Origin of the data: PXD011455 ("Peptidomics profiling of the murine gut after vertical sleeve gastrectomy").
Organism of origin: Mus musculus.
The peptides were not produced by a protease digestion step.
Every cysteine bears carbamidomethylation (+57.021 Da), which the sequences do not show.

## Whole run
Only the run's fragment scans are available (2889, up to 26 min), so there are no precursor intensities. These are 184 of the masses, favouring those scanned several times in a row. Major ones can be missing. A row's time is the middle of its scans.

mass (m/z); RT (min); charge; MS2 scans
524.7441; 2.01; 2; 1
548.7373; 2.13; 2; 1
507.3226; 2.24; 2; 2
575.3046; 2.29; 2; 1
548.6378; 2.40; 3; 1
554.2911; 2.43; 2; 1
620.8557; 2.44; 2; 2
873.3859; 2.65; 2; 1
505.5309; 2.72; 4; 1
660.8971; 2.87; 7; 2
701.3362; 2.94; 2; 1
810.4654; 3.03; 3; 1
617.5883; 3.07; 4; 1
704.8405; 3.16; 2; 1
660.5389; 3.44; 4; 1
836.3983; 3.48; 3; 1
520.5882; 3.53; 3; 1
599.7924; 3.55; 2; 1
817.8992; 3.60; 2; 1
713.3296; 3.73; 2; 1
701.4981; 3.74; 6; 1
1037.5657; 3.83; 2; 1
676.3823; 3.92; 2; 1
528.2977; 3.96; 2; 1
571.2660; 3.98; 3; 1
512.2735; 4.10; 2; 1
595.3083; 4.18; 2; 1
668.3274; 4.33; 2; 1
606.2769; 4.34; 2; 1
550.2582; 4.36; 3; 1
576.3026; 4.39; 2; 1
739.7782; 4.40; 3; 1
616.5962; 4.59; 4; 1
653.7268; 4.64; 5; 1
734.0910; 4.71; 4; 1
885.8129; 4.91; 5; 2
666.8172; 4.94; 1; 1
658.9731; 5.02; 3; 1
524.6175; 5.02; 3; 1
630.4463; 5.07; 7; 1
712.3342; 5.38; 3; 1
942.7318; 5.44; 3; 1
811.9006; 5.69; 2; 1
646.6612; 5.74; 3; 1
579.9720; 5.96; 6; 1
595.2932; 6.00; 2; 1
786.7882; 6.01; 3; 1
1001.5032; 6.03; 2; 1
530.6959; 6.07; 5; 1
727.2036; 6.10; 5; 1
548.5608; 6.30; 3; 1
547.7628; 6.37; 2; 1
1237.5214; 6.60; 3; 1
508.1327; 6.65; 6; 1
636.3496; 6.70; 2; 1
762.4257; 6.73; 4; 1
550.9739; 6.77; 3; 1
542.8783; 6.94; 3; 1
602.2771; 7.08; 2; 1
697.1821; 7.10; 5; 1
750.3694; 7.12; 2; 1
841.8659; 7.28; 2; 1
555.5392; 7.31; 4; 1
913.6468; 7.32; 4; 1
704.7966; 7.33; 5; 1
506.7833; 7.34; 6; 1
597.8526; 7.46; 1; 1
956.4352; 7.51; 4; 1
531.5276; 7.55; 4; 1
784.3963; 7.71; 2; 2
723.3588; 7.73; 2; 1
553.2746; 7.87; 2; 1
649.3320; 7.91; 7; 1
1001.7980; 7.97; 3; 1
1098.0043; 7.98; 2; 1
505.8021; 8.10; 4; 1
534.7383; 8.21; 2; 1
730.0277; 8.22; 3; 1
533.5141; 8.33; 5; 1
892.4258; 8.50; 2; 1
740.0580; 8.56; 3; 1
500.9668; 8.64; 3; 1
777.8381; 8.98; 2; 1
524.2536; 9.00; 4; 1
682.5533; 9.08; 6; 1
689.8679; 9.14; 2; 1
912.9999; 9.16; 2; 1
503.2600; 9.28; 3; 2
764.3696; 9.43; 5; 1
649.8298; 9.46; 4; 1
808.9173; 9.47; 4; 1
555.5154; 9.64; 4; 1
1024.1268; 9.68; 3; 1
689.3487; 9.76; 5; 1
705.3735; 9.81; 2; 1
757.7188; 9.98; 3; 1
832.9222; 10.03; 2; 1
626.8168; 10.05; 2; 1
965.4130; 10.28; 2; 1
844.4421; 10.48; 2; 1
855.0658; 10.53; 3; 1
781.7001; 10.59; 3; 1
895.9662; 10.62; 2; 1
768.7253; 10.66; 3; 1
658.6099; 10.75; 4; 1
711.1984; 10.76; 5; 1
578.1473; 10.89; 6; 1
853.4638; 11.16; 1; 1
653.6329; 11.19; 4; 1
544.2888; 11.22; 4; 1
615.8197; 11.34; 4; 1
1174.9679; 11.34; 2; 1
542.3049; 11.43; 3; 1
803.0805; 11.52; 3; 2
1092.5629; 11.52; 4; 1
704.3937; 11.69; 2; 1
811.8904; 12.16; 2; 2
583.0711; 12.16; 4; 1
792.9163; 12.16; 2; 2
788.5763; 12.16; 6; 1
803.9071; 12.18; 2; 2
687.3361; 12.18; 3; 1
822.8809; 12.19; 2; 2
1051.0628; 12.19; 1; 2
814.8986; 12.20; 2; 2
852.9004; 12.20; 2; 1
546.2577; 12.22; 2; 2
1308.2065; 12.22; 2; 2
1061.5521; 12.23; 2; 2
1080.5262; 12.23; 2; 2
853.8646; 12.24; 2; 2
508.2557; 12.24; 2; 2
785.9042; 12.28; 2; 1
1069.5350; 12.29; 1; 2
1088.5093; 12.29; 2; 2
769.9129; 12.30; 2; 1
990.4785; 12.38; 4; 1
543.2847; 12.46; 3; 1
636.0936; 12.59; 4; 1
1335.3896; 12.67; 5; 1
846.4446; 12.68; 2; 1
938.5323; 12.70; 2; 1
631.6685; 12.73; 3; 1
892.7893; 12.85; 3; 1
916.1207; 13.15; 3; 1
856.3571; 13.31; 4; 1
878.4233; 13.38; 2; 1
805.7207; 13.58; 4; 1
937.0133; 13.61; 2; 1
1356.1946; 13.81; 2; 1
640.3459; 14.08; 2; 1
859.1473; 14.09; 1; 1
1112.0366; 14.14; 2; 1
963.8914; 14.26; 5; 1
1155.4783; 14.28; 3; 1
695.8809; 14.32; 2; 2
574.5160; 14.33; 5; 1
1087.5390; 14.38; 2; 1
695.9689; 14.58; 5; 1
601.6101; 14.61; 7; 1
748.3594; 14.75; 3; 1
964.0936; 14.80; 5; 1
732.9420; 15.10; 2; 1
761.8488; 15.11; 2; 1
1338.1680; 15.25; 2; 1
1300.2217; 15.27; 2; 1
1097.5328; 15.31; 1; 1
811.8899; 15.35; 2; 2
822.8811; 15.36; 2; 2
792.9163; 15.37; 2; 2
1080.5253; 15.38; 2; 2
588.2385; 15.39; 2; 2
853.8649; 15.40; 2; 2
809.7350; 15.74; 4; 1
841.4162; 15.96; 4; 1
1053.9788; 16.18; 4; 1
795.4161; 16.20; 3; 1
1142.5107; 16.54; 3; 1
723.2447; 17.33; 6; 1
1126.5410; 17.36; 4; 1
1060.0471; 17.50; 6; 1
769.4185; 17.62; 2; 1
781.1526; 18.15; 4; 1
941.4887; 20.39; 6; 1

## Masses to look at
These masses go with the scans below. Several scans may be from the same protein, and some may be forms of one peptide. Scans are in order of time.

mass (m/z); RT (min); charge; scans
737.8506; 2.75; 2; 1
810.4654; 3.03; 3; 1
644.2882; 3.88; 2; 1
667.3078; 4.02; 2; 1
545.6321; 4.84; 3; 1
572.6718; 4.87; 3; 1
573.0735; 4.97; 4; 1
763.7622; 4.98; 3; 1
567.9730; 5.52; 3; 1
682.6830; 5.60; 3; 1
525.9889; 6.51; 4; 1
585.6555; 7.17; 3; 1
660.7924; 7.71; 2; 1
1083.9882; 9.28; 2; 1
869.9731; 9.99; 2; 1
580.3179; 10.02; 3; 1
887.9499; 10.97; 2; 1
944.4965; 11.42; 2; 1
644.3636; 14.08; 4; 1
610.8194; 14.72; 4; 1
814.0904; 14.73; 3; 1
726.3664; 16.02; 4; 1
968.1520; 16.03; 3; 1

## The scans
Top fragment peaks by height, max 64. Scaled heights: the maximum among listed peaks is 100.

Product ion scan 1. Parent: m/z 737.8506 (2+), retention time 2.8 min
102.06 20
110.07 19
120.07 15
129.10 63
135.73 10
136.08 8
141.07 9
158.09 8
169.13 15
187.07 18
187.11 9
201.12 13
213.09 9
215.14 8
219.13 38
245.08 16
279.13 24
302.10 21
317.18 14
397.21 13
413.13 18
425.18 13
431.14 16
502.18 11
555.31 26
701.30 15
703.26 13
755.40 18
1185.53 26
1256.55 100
Assigned peaks: 120.07 y1, 219.13 y2, 555.31 b5, 755.40 b7, 1185.53 b11, 1256.55 b12, 102.06 y1-H2O, 201.12 y2-H2O, 187.07 internal EG, 245.08 internal ED, 302.10 internal GED, 397.21 internal EPVA, 431.14 internal EGED
Possible peptides:
#1 KTEPVAEEGEDAVT (0.90)
Protein: Tumor protein D52 (Tpd52, Q62393)

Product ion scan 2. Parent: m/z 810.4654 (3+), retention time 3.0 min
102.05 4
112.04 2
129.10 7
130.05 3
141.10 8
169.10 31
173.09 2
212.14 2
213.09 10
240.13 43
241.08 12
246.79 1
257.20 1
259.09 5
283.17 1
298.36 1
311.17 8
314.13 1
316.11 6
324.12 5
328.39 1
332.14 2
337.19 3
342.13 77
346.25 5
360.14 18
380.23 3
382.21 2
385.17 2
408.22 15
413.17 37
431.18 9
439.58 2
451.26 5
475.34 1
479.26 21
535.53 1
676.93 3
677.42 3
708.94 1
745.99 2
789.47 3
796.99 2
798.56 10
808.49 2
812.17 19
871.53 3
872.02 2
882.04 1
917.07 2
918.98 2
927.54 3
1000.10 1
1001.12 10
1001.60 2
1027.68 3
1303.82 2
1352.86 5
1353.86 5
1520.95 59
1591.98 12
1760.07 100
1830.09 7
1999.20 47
Assigned peaks: 346.25 y3, 798.56 y7, 1352.86 y12, 676.93 y12++, 1520.95 y14, 1591.98 y15, 1760.07 y17, 1999.20 y20, 1000.10 y20++, 130.05 b1, 259.09 b2, 360.14 b3, 431.18 b4, 129.10 y1-H2O, 871.53 y17-H2O++, 872.02 y17-NH3++, 241.08 b2-H2O, 342.13 b3-H2O, 413.17 b4-H2O, 102.05 a1, 332.14 a3, 141.10 internal AP-CO, 169.10 internal AP, 173.09 internal TA, 240.13 internal APA, 257.20 internal KK, 311.17 internal APAA, 337.19 internal PAAP, 408.22 internal PAAPA, 479.26 internal PAAPAA, 1353.86 y12 iso1
Possible peptides:
#1 [Acetyl]-SETAPAAPAAPAPVEKTPVKKKAK (0.90)
Protein: Histone H1.3 (H1-3, P43277)

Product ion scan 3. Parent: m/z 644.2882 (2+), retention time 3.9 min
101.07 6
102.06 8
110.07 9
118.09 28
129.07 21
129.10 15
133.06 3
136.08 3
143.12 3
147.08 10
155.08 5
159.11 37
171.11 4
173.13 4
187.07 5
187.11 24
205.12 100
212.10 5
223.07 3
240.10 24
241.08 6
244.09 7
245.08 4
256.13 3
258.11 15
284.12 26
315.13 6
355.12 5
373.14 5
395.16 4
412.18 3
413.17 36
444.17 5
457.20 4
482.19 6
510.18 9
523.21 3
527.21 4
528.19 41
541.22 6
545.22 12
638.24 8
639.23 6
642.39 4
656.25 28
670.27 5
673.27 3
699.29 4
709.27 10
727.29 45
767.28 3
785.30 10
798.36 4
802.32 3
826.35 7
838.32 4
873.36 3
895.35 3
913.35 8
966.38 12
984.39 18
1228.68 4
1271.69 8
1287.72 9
Assigned peaks: 118.09 y1, 205.12 y2, 258.11 b2, 412.18 b4, 541.22 b5, 670.27 b6, 785.30 b7, 913.35 b8, 984.39 b9, 187.11 y2-H2O, 240.10 b2-H2O, 241.08 b2-NH3, 395.16 b4-NH3, 523.21 b5-H2O, 767.28 b7-H2O, 966.38 b9-H2O, 102.06 a1, 284.12 internal PGE, 315.13 internal DQA, 355.12 internal EDQ-H2O, 373.14 internal EDQ, 413.17 internal PGEE, 444.17 internal EDQA, 528.19 internal PGEED, 656.25 internal PGEEDQ, 101.07 imm. Q
Possible peptides:
#1 EQPGEEDQAVSV (0.99)
Protein: Alpha-defensin 24 (Defa24, Q5G865) (or a close relative)

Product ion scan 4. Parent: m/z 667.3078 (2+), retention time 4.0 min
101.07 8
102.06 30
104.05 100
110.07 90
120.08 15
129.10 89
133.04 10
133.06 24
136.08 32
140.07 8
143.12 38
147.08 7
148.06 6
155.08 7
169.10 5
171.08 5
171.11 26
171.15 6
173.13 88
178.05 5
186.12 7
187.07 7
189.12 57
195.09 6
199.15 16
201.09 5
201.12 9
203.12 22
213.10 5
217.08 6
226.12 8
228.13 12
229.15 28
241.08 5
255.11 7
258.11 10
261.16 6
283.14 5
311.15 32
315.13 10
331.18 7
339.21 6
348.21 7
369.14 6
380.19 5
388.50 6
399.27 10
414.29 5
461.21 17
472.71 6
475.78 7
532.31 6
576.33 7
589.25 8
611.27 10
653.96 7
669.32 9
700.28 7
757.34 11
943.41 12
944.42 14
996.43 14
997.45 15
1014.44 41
Assigned peaks: 189.12 y2, 171.11 b2, 228.13 b3, 757.34 b9, 943.41 b11, 1014.44 b12, 944.42 y10-H2O, 611.27 b8-H2O, 996.43 b12-H2O, 143.12 a2, 258.11 internal AGE, 315.13 internal GEQ, 101.07 imm. Q, 102.06 imm. E, 104.05 imm. M
Possible peptides:
#1 AVGGSAGEQEGAMVA (0.90)
Protein: Heterogeneous nuclear ribonucleoprotein D0 (Hnrnpd, Q60668)

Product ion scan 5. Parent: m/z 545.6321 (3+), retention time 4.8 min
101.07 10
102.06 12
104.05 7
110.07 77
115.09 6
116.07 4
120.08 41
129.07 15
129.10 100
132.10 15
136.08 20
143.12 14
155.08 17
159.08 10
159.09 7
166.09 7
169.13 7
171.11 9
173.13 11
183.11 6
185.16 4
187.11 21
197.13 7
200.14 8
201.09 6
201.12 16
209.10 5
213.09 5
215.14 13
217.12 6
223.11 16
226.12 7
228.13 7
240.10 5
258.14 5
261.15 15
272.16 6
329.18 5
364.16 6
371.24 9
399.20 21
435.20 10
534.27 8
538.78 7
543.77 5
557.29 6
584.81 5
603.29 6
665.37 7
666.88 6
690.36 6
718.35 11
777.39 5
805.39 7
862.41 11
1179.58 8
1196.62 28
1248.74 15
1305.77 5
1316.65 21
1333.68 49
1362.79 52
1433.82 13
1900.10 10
Assigned peaks: 132.10 y1, 665.37 y6, 200.14 b2, 329.18 b3, 557.29 b5, 1196.62 b11, 1333.68 b12, 183.11 b2-NH3, 1179.58 b11-NH3, 1316.65 b12-NH3, 364.16 internal PEH, 435.20 internal PEHA, 534.27 internal PEHAV, 102.06 imm. E, 110.07 imm. H
Possible peptides:
#1 KAEVEGKDLPEHAVL (0.95)
Protein: Heterogeneous nuclear ribonucleoprotein U (Hnrnpu, Q8VEK3)

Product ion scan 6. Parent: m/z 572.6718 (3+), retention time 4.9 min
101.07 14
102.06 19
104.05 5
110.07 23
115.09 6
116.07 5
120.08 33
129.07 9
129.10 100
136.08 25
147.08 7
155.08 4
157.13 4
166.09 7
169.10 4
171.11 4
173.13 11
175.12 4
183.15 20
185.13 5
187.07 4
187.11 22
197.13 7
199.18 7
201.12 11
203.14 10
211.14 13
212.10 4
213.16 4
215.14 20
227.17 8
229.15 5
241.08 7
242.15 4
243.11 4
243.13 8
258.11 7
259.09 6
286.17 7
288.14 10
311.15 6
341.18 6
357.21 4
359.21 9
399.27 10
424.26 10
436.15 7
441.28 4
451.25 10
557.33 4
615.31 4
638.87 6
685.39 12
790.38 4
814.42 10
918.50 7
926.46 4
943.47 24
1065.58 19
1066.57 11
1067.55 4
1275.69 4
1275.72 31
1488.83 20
Assigned peaks: 166.09 y1, 1065.58 y8, 1275.72 y10, 1488.83 y12, 441.28 b4, 451.25 y7-NH3++, 211.14 b2-NH3, 424.26 b4-NH3, 102.06 imm. E, 120.08 imm. F
Possible peptides:
#1 KVVNPLFEKRPKNF (0.90)
Protein: Large ribosomal subunit protein eL8 (Rpl7a, P12970)

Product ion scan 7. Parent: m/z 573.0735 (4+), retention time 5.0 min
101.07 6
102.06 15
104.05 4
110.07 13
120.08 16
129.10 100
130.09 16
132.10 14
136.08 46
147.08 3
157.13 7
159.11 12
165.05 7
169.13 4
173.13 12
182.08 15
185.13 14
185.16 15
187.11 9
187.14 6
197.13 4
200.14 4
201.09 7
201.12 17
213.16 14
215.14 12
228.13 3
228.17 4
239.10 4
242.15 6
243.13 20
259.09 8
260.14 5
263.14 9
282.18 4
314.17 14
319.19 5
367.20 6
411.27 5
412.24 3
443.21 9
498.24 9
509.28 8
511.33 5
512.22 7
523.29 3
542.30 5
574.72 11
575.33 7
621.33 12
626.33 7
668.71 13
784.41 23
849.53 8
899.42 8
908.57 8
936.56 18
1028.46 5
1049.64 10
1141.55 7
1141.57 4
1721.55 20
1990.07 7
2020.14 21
Assigned peaks: 182.08 y1, 239.10 y2, 367.20 y3, 498.24 y4, 626.33 y5, 243.13 y6+++, 784.41 y7, 899.42 y8, 1028.46 y9, 1141.55 y10, 621.33 y17+++, 1990.07 y18, 201.12 b2, 936.56 b9, 1049.64 b10, 282.18 b3-H2O, 173.13 a2, 908.57 a9, 102.06 imm. E, 104.05 imm. M, 110.07 imm. H, 136.08 imm. Y
Possible peptides:
#1 LSVKAKTAHIVLEDGTKMKGY (0.99)
Protein: Carbamoyl-phosphate synthase [ammonia], mitochondrial (Cps1, Q8C196)

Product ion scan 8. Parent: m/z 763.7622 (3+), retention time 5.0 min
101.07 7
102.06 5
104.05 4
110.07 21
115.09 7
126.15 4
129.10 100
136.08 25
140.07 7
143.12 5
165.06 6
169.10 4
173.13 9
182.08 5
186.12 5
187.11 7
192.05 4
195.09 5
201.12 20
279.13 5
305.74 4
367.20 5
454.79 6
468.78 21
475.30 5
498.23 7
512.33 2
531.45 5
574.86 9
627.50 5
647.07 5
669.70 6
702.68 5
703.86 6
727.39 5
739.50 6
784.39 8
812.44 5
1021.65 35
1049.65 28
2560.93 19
Same neutral mass as scan 7, at another charge and at about the same time. Shared peaks include scan 7's b2, b10, y1, y3, y4 and y7.
Assigned peaks: 182.08 y1, 367.20 y3, 498.23 y4, 727.39 y6, 784.39 y7, 201.12 b2, 468.78 b9++, 1049.65 b10, 574.86 b11++, 173.13 a2, 1021.65 a10, 102.06 imm. E, 104.05 imm. M, 110.07 imm. H, 136.08 imm. Y
Possible peptides:
#1 LSVKAKTAHIVLEDGTKMKGY (0.90)
Protein: Carbamoyl-phosphate synthase [ammonia], mitochondrial (Cps1, Q8C196)

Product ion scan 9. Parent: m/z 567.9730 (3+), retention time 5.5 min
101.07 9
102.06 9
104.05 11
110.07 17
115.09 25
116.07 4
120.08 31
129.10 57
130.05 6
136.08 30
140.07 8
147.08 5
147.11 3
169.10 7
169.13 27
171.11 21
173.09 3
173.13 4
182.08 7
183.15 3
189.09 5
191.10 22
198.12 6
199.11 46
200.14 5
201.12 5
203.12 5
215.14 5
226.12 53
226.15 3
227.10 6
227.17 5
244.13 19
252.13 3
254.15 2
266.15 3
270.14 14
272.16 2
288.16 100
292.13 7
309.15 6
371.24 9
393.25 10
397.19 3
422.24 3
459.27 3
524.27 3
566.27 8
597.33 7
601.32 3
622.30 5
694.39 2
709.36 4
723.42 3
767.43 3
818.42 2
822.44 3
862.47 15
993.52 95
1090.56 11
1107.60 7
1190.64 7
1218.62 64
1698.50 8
Assigned peaks: 191.10 y2, 288.16 y3, 371.24 b4, 597.33 b6, 694.39 b7, 862.47 b9, 993.52 b10, 1090.56 b11, 1218.62 b12, 173.09 y2-H2O, 270.14 y3-H2O, 169.10 b2-NH3, 226.12 b3-NH3, 601.32 b12-NH3++, 1190.64 a12, 171.11 internal PT-CO, 199.11 internal PT, 226.15 internal KP, 227.10 internal PE, 266.15 internal PPA, 397.19 internal PPAM, 422.24 internal PQPV, 622.30 internal PPAMPQ, 101.07 imm. Q, 102.06 imm. E, 104.05 imm. M
Possible peptides:
#1 KGGKPEPPAMPQPVPTA (0.99)
Protein: Small ribosomal subunit protein uS3 (Rps3, P62908)

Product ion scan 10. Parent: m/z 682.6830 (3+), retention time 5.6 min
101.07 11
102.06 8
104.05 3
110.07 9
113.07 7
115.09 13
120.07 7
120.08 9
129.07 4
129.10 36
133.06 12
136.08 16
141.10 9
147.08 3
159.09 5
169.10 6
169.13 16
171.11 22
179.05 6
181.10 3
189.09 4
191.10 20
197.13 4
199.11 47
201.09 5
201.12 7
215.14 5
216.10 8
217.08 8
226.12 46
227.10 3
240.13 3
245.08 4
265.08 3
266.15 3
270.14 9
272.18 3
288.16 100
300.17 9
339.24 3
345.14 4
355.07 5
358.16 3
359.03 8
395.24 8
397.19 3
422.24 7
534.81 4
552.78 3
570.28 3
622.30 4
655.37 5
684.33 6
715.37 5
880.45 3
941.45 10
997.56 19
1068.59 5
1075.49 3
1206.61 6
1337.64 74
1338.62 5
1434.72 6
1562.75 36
Compared with scan 9, the neutral mass is about 344.13 Da heavier. Recurring here: scan 9's y2 and y3. Moved by the same mass: scan 9's b4 to 715.37 (b7 here), b9 to 1206.61 (b12 here), b10 to 1337.64 (b13 here), b12 to 1562.75 (b15 here).
Assigned peaks: 191.10 y2, 288.16 y3, 217.08 b2, 345.14 b3, 715.37 b7, 1206.61 b12, 1337.64 b13, 1562.75 b15, 270.14 y3-H2O, 189.09 a2, 266.15 internal PPA, 397.19 internal PPAM, 422.24 internal PQPV, 622.30 internal PPAMPQ, 101.07 imm. Q, 102.06 imm. E, 104.05 imm. M
Possible peptides:
#1 SEQKGGKPEPPAMPQPVPTA (0.99)
Protein: Small ribosomal subunit protein uS3 (Rps3, P62908)

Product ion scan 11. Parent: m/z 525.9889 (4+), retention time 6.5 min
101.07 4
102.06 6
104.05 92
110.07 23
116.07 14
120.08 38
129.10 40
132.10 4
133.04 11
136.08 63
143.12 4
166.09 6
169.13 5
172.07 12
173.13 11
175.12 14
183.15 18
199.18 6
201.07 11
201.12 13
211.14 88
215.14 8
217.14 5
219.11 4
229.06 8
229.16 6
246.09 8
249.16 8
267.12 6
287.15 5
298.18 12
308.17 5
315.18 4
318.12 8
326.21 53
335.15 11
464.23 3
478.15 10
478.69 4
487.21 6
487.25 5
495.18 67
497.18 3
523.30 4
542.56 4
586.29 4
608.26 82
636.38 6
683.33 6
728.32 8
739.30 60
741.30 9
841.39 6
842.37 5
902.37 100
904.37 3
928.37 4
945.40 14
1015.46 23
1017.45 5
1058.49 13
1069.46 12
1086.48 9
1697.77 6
Assigned peaks: 175.12 y1, 335.15 y2, 495.18 y3, 608.26 y4, 739.30 y5, 902.37 y6, 1015.46 y7, 1697.77 y13, 246.09 b2, 487.21 b9++, 1086.48 b10, 318.12 y2-NH3, 478.15 y3-NH3, 229.06 b2-NH3, 478.69 b9-NH3++, 1069.46 b10-NH3, 1058.49 a10, 172.07 internal NG, 308.17 internal GHL, 104.05 imm. M, 110.07 imm. H, 133.04 imm. C(cam), 136.08 imm. Y
Possible peptides:
#1 MNGTCSKGHLLYMLCCR (0.99)
Protein: Alpha-defensin 24 (Defa24, Q5G865)

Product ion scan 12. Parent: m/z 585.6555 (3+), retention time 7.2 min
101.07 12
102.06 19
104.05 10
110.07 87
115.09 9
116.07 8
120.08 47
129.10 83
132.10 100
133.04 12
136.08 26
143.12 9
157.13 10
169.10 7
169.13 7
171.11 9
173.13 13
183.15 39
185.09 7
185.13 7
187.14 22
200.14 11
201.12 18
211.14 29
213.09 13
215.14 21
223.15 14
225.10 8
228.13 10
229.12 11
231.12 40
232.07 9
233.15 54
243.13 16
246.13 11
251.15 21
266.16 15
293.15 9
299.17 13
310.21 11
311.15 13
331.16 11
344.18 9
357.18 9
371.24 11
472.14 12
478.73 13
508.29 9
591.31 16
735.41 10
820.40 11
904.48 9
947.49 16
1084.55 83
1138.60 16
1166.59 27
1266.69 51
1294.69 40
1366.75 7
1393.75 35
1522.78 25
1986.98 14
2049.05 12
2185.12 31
Assigned peaks: 132.10 y1, 233.15 y2, 266.16 b2, 735.41 b6, 947.49 b8, 1084.55 b9, 591.31 b10++, 1294.69 b11, 1393.75 b12, 1522.78 b13, 215.14 y2-H2O, 344.18 y3-H2O, 1266.69 a11, 310.21 internal PIV, 357.18 internal EIN, 102.06 imm. E, 110.07 imm. H
Possible peptides:
#1 KHLEINPDHPIVETL (0.99)
Protein: Heat shock protein HSP 90-beta (Hsp90ab1, P11499)

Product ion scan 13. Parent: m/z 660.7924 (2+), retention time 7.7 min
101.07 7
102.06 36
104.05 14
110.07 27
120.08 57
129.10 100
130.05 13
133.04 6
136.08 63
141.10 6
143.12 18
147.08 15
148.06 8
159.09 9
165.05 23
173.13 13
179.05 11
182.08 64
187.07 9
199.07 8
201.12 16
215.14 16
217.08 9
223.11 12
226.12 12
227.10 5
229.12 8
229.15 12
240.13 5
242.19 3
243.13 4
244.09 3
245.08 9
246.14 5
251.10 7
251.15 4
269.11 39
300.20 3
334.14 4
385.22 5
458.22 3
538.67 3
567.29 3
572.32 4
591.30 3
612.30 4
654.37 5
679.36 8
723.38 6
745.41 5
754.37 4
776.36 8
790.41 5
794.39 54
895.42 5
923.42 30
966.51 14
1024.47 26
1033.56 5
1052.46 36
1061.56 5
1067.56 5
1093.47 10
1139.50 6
Assigned peaks: 182.08 y1, 269.11 y2, 229.12 b2, 385.22 b3, 679.36 b5, 794.39 b6, 923.42 b7, 1052.46 b8, 1139.50 b9, 251.10 y2-H2O, 776.36 b6-H2O, 102.06 a1, 201.12 a2, 1024.47 a8, 199.07 internal ES-H2O, 217.08 internal ES, 245.08 internal DE, 120.08 imm. F, 136.08 imm. Y
Possible peptides:
#1 EVRFFDEESY (0.95)
Protein: Translocon-associated protein subunit delta (Ssr4, Q62186)

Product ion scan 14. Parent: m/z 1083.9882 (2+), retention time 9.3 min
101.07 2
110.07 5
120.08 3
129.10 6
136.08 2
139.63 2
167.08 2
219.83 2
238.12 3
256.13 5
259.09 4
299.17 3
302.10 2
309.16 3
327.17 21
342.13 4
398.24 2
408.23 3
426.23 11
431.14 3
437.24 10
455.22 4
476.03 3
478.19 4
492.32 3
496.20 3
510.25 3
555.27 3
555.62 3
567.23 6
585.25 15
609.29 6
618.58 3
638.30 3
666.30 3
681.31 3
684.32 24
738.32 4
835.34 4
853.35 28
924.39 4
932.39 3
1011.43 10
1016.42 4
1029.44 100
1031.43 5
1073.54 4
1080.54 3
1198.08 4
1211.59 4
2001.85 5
Assigned peaks: 835.34 y8, 932.39 y9, 1029.44 y10, 259.09 b2, 585.25 b6, 684.32 b7, 1011.43 y10-H2O, 496.20 b5-H2O, 567.23 b6-H2O, 666.30 b7-H2O, 238.12 internal PSA-H2O, 256.13 internal PSA, 302.10 internal EGD, 327.17 internal PSAA, 342.13 internal PDE, 426.23 internal PSAAV, 437.24 internal EIPP, 455.22 internal PDEI, 609.29 internal PPLEGD
Possible peptides:
#1 EEPSAAVPDEIPPLEGDEDAS (0.90)
Protein: Heat shock protein HSP 90-beta (Hsp90ab1, P11499)

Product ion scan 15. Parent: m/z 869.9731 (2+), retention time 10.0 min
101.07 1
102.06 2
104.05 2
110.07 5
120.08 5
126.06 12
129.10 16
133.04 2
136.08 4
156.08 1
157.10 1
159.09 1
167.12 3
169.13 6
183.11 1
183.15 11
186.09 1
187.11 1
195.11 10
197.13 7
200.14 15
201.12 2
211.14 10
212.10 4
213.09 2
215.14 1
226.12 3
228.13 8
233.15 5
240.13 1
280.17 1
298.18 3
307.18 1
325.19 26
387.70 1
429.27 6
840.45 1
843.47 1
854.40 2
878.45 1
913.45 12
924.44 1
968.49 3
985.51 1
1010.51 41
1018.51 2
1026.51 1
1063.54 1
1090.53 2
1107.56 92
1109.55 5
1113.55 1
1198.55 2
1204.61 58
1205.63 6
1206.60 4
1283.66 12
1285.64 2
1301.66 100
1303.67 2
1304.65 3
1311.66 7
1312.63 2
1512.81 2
Assigned peaks: 913.45 y9, 1010.51 y10, 1107.56 y11, 1204.61 y12, 1301.66 y13, 228.13 b2, 325.19 b3, 1090.53 y11-NH3, 1283.66 y13-H2O, 307.18 b3-H2O, 200.14 a2, 167.12 internal PP-CO, 183.15 internal LP-CO, 195.11 internal PP, 211.14 internal LP, 104.05 imm. M
Possible peptides:
#1 NLPLPPPPPPRGGDLMA (0.90)
Protein: Heterogeneous nuclear ribonucleoprotein K (Hnrnpk, P61979)

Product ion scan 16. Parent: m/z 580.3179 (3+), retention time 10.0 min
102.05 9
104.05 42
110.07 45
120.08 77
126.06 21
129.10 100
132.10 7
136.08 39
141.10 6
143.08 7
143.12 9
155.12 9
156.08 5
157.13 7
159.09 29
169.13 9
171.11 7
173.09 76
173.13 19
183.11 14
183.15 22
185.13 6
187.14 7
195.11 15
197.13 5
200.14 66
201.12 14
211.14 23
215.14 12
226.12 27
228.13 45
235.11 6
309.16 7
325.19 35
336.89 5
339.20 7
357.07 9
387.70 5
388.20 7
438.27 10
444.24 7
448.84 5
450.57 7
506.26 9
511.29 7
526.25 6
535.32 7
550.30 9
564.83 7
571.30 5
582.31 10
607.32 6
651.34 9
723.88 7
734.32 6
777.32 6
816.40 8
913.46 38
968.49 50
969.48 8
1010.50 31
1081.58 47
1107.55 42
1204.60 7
Same neutral mass as scan 15, in a different charge state and at about the same time. The peaks in common include that scan's b2, b3, y9, y10, y11 and y12.
Assigned peaks: 816.40 y8, 913.46 y9, 1010.50 y10, 1107.55 y11, 1204.60 y12, 651.34 y13++, 228.13 b2, 325.19 b3, 438.27 b4, 535.32 b5, 200.14 a2, 104.05 imm. M
Possible peptides:
#1 NLPLPPPPPPRGGDLMA (0.99)
Protein: Heterogeneous nuclear ribonucleoprotein K (Hnrnpk, P61979)

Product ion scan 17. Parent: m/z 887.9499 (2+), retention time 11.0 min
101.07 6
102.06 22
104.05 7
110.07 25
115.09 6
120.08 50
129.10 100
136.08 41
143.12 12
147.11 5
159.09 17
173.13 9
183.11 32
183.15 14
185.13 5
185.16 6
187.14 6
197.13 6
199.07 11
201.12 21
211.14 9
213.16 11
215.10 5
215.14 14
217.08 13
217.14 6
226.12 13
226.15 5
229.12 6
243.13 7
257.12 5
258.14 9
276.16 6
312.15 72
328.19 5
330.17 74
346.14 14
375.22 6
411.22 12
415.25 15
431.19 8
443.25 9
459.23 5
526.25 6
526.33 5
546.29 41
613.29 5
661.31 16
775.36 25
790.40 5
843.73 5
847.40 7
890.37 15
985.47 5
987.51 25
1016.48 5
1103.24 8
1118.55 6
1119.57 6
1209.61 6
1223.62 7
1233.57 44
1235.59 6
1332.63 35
Assigned peaks: 147.11 y1, 276.16 y2, 375.22 y3, 546.29 y5, 661.31 y6, 775.36 y7, 987.51 y9, 1118.55 y10, 1233.57 y11, 1332.63 y12, 201.12 b2, 330.17 b3, 443.25 b4, 129.10 y1-H2O, 258.14 y2-H2O, 183.11 b2-H2O, 312.15 b3-H2O, 173.13 a2, 415.25 a4, 185.16 internal IV-CO, 199.07 internal SE-H2O, 213.16 internal IV, 215.10 internal VD, 215.14 internal EI-CO, 217.08 internal SE, 229.12 internal VE, 243.13 internal EI, 328.19 internal IVD, 346.14 internal VDM, 459.23 internal IVDM, 102.06 imm. E, 104.05 imm. M
Possible peptides:
#1 LSEIVDMVLNDGNVEK (0.99)
Protein: Sulfotransferase 1B1 (Sult1b1, Q9QWG7)

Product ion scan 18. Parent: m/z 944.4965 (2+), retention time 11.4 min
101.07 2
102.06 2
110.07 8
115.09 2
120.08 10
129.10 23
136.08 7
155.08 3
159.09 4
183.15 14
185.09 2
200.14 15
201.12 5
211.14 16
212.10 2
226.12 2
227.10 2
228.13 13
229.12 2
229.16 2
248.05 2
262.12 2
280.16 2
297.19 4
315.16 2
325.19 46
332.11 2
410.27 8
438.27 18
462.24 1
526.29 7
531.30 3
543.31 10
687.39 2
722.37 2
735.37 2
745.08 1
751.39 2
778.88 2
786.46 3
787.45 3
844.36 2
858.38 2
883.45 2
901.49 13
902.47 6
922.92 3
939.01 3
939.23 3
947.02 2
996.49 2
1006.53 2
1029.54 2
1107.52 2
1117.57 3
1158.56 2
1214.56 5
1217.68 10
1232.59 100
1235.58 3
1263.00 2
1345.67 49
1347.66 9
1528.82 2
Assigned peaks: 543.31 y5, 262.12 b2, 531.30 b4, 687.39 b6, 786.46 b7, 901.49 b8, 1117.57 b10, 1232.59 b11, 1345.67 b12, 201.12 y2-H2O, 315.16 y3-H2O, 526.29 y5-NH3, 183.15 internal LP-CO, 200.14 internal LN-CO, 211.14 internal LP, 228.13 internal LN, 229.12 internal DL, 325.19 internal PLN, 332.11 internal DSE, 438.27 internal LPLN, 102.06 imm. E, 120.08 imm. F
Possible peptides:
#1 NFIRGVVDSEDLPLNIS (0.99)
Protein: Heat shock protein HSP 90-beta (Hsp90ab1, P11499) (or a close relative)

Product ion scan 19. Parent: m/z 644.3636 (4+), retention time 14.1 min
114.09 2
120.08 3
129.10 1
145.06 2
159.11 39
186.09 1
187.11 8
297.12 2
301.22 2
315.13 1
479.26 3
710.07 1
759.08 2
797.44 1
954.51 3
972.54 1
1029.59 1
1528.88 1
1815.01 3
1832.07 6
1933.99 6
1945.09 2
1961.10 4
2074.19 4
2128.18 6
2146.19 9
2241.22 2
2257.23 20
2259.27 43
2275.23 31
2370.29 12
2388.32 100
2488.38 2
Assigned peaks: 1528.88 y13, 1832.07 y15, 1961.10 y16, 2074.19 y17, 2259.27 y19, 2388.32 y20, 187.11 b2, 114.09 y1-H2O, 954.51 y8-NH3, 1815.01 y15-NH3, 972.54 y16-NH3++, 2241.22 y19-H2O, 2370.29 y20-H2O, 159.11 a2, 186.09 internal GQ, 297.12 internal EGQ-H2O, 315.13 internal EGQ, 120.08 imm. F
Possible peptides:
#1 SVEGQLEFRALLFIPRRAPFDL (0.90)
Protein: Heat shock protein HSP 90-beta (Hsp90ab1, P11499)

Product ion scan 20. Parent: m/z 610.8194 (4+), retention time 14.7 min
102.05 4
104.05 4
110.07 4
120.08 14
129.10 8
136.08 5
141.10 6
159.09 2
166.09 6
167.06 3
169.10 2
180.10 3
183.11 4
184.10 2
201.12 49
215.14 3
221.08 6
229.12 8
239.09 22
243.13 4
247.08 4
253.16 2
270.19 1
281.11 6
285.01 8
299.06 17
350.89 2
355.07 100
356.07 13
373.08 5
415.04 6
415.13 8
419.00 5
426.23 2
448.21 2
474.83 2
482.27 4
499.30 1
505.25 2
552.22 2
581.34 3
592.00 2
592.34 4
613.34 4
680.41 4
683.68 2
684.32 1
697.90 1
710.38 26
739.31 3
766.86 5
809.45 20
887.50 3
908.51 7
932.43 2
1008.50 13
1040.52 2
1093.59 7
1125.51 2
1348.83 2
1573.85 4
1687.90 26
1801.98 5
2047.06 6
Assigned peaks: 166.09 y1, 281.11 y2, 932.43 y7, 766.86 y12++, 229.12 b2, 710.38 b6, 809.45 b7, 908.51 b8, 1801.98 b15, 201.12 a2, 482.27 internal LRPD, 102.05 imm. E, 104.05 imm. M, 110.07 imm. H, 120.08 imm. F, 159.09 imm. W
Possible peptides:
#1 DLLRPDVVLETAWRHNIMDF (0.90)
Protein: Clathrin heavy chain 1 (Cltc, Q68FD5)

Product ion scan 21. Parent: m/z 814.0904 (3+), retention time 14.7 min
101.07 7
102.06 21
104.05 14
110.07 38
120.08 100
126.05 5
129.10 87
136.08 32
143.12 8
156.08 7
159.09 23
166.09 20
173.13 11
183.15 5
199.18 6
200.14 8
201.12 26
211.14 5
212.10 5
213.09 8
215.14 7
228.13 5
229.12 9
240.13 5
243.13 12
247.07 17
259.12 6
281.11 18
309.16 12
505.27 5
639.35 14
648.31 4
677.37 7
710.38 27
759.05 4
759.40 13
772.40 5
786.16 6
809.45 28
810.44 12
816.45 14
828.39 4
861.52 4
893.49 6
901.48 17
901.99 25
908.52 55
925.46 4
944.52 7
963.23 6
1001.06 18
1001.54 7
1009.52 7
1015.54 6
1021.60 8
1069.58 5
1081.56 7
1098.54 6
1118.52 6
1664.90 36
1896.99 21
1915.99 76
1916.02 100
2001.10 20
Same neutral mass as scan 20, in a different charge state and at about the same time. Recurring here: scan 20's b2, b6, b7, b8, y1 and y2.
Assigned peaks: 166.09 y1, 281.11 y2, 1118.52 y8, 229.12 b2, 710.38 b6, 809.45 b7, 908.52 b8, 1021.60 b9, 1664.90 b14, 901.48 b15++, 1916.02 b16, 201.12 a2, 200.14 internal NI-CO, 213.09 internal PD, 215.14 internal LE-CO, 228.13 internal NI, 243.13 internal LE, 247.07 internal MD, 102.06 imm. E, 104.05 imm. M, 110.07 imm. H, 120.08 imm. F, 159.09 imm. W
Possible peptides:
#1 DLLRPDVVLETAWRHNIMDF (0.99)
Protein: Clathrin heavy chain 1 (Cltc, Q68FD5)

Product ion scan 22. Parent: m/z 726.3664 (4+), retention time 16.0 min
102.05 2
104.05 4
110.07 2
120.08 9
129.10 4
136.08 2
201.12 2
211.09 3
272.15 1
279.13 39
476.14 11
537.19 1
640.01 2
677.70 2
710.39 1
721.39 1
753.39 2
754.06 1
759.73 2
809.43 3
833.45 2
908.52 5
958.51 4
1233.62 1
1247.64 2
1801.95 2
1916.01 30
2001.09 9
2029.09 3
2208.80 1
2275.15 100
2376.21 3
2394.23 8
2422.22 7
Relative to scan 21, the neutral mass is about 462.19 Da heavier. Shared peaks include that scan's b6, b8 and b16.
Assigned peaks: 279.13 y2, 710.39 b6, 908.52 b8, 1801.95 b15, 1916.01 b16, 958.51 b16++, 2029.09 b17, 2275.15 b19, 2422.22 b20, 201.12 a2, 2001.09 a17, 2394.23 a20, 102.05 imm. E, 104.05 imm. M, 110.07 imm. H, 120.08 imm. F, 136.08 imm. Y
Possible peptides:
#1 DLLRPDVVLETAWRHNIMDFAMPY (0.90)
Protein: Clathrin heavy chain 1 (Cltc, Q68FD5)

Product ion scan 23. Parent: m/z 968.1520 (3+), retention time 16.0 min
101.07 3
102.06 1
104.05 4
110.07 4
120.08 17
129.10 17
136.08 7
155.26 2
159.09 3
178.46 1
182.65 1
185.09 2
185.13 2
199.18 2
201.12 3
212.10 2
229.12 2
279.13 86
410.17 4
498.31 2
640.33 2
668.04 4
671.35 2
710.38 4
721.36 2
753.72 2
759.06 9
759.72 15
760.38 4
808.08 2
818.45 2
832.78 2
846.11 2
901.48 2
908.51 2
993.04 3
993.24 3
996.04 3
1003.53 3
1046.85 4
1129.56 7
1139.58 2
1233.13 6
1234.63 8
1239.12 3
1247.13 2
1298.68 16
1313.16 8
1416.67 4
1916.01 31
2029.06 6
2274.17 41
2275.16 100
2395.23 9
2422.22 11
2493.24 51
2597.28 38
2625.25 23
The same neutral mass as scan 22, in a different charge state and at about the same time. Shared peaks include that scan's b6, b8, b16, b17, b19, b20 and y2.
Assigned peaks: 279.13 y2, 410.17 y3, 229.12 b2, 498.31 b4, 710.38 b6, 908.51 b8, 901.48 b15++, 1916.01 b16, 2029.06 b17, 2275.16 b19, 2422.22 b20, 2493.24 b21, 1247.13 b21++, 1129.56 b19-NH3++, 201.12 a2, 102.06 imm. E, 104.05 imm. M, 110.07 imm. H, 120.08 imm. F, 136.08 imm. Y, 159.09 imm. W
Possible peptides:
#1 DLLRPDVVLETAWRHNIMDFAMPY (0.90)
Protein: Clathrin heavy chain 1 (Cltc, Q68FD5)

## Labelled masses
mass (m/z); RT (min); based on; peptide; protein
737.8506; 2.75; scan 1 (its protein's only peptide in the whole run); KTEPVAEEGEDAVT; Tpd52 (rests on one peptide)
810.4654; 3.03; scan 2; [Acetyl]-SETAPAAPAAPAPVEKTPVKKKAK; H1-3
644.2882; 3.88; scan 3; EQPGEEDQAVSV; Defa24 (or a close relative)
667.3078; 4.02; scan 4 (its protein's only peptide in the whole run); AVGGSAGEQEGAMVA; Hnrnpd (rests on one peptide)
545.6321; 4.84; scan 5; KAEVEGKDLPEHAVL; Hnrnpu
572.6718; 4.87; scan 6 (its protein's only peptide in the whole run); KVVNPLFEKRPKNF; Rpl7a (rests on one peptide)
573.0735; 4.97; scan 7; LSVKAKTAHIVLEDGTKMKGY; Cps1
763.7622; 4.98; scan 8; LSVKAKTAHIVLEDGTKMKGY; Cps1
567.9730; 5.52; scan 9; KGGKPEPPAMPQPVPTA; Rps3
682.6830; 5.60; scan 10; SEQKGGKPEPPAMPQPVPTA; Rps3
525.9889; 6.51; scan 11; MNGTCSKGHLLYMLCCR; Defa24
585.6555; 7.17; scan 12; KHLEINPDHPIVETL; Hsp90ab1
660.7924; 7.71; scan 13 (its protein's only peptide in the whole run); EVRFFDEESY; Ssr4 (rests on one peptide)
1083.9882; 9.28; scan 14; EEPSAAVPDEIPPLEGDEDAS; Hsp90ab1
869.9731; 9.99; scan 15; NLPLPPPPPPRGGDLMA; Hnrnpk
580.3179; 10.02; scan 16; NLPLPPPPPPRGGDLMA; Hnrnpk
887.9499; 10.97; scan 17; LSEIVDMVLNDGNVEK; Sult1b1
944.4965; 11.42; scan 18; NFIRGVVDSEDLPLNIS; Hsp90ab1 (or a close relative)
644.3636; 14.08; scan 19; SVEGQLEFRALLFIPRRAPFDL; Hsp90ab1
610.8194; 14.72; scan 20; DLLRPDVVLETAWRHNIMDF; Cltc
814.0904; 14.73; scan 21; DLLRPDVVLETAWRHNIMDF; Cltc
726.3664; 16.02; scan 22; DLLRPDVVLETAWRHNIMDFAMPY; Cltc
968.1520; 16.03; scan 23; DLLRPDVVLETAWRHNIMDFAMPY; Cltc

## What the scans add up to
- Scans 3 and 11: 2 peptides of Alpha-defensin 24 (Defa24, Q5G865). These scans cover residues 33-44 and 77-93 of its 93 residues. 1 of the peptides could also come from a close relative.
- Scans 9 and 10: 2 peptides of Small ribosomal subunit protein uS3 (Rps3, P62908). These scans cover residues 224-243 of its 243 residues.
- Scans 12, 14, 18 and 19: 4 peptides of Heat shock protein HSP 90-beta (Hsp90ab1, P11499). These scans cover residues 322-343, 375-391, 624-638 and 698-718 of its 724 residues. 1 of the peptides could also come from a close relative.
- Scans 20, 21, 22 and 23: 2 peptides of Clathrin heavy chain 1 (Cltc, Q68FD5). These scans cover residues 1575-1598 of its 1675 residues.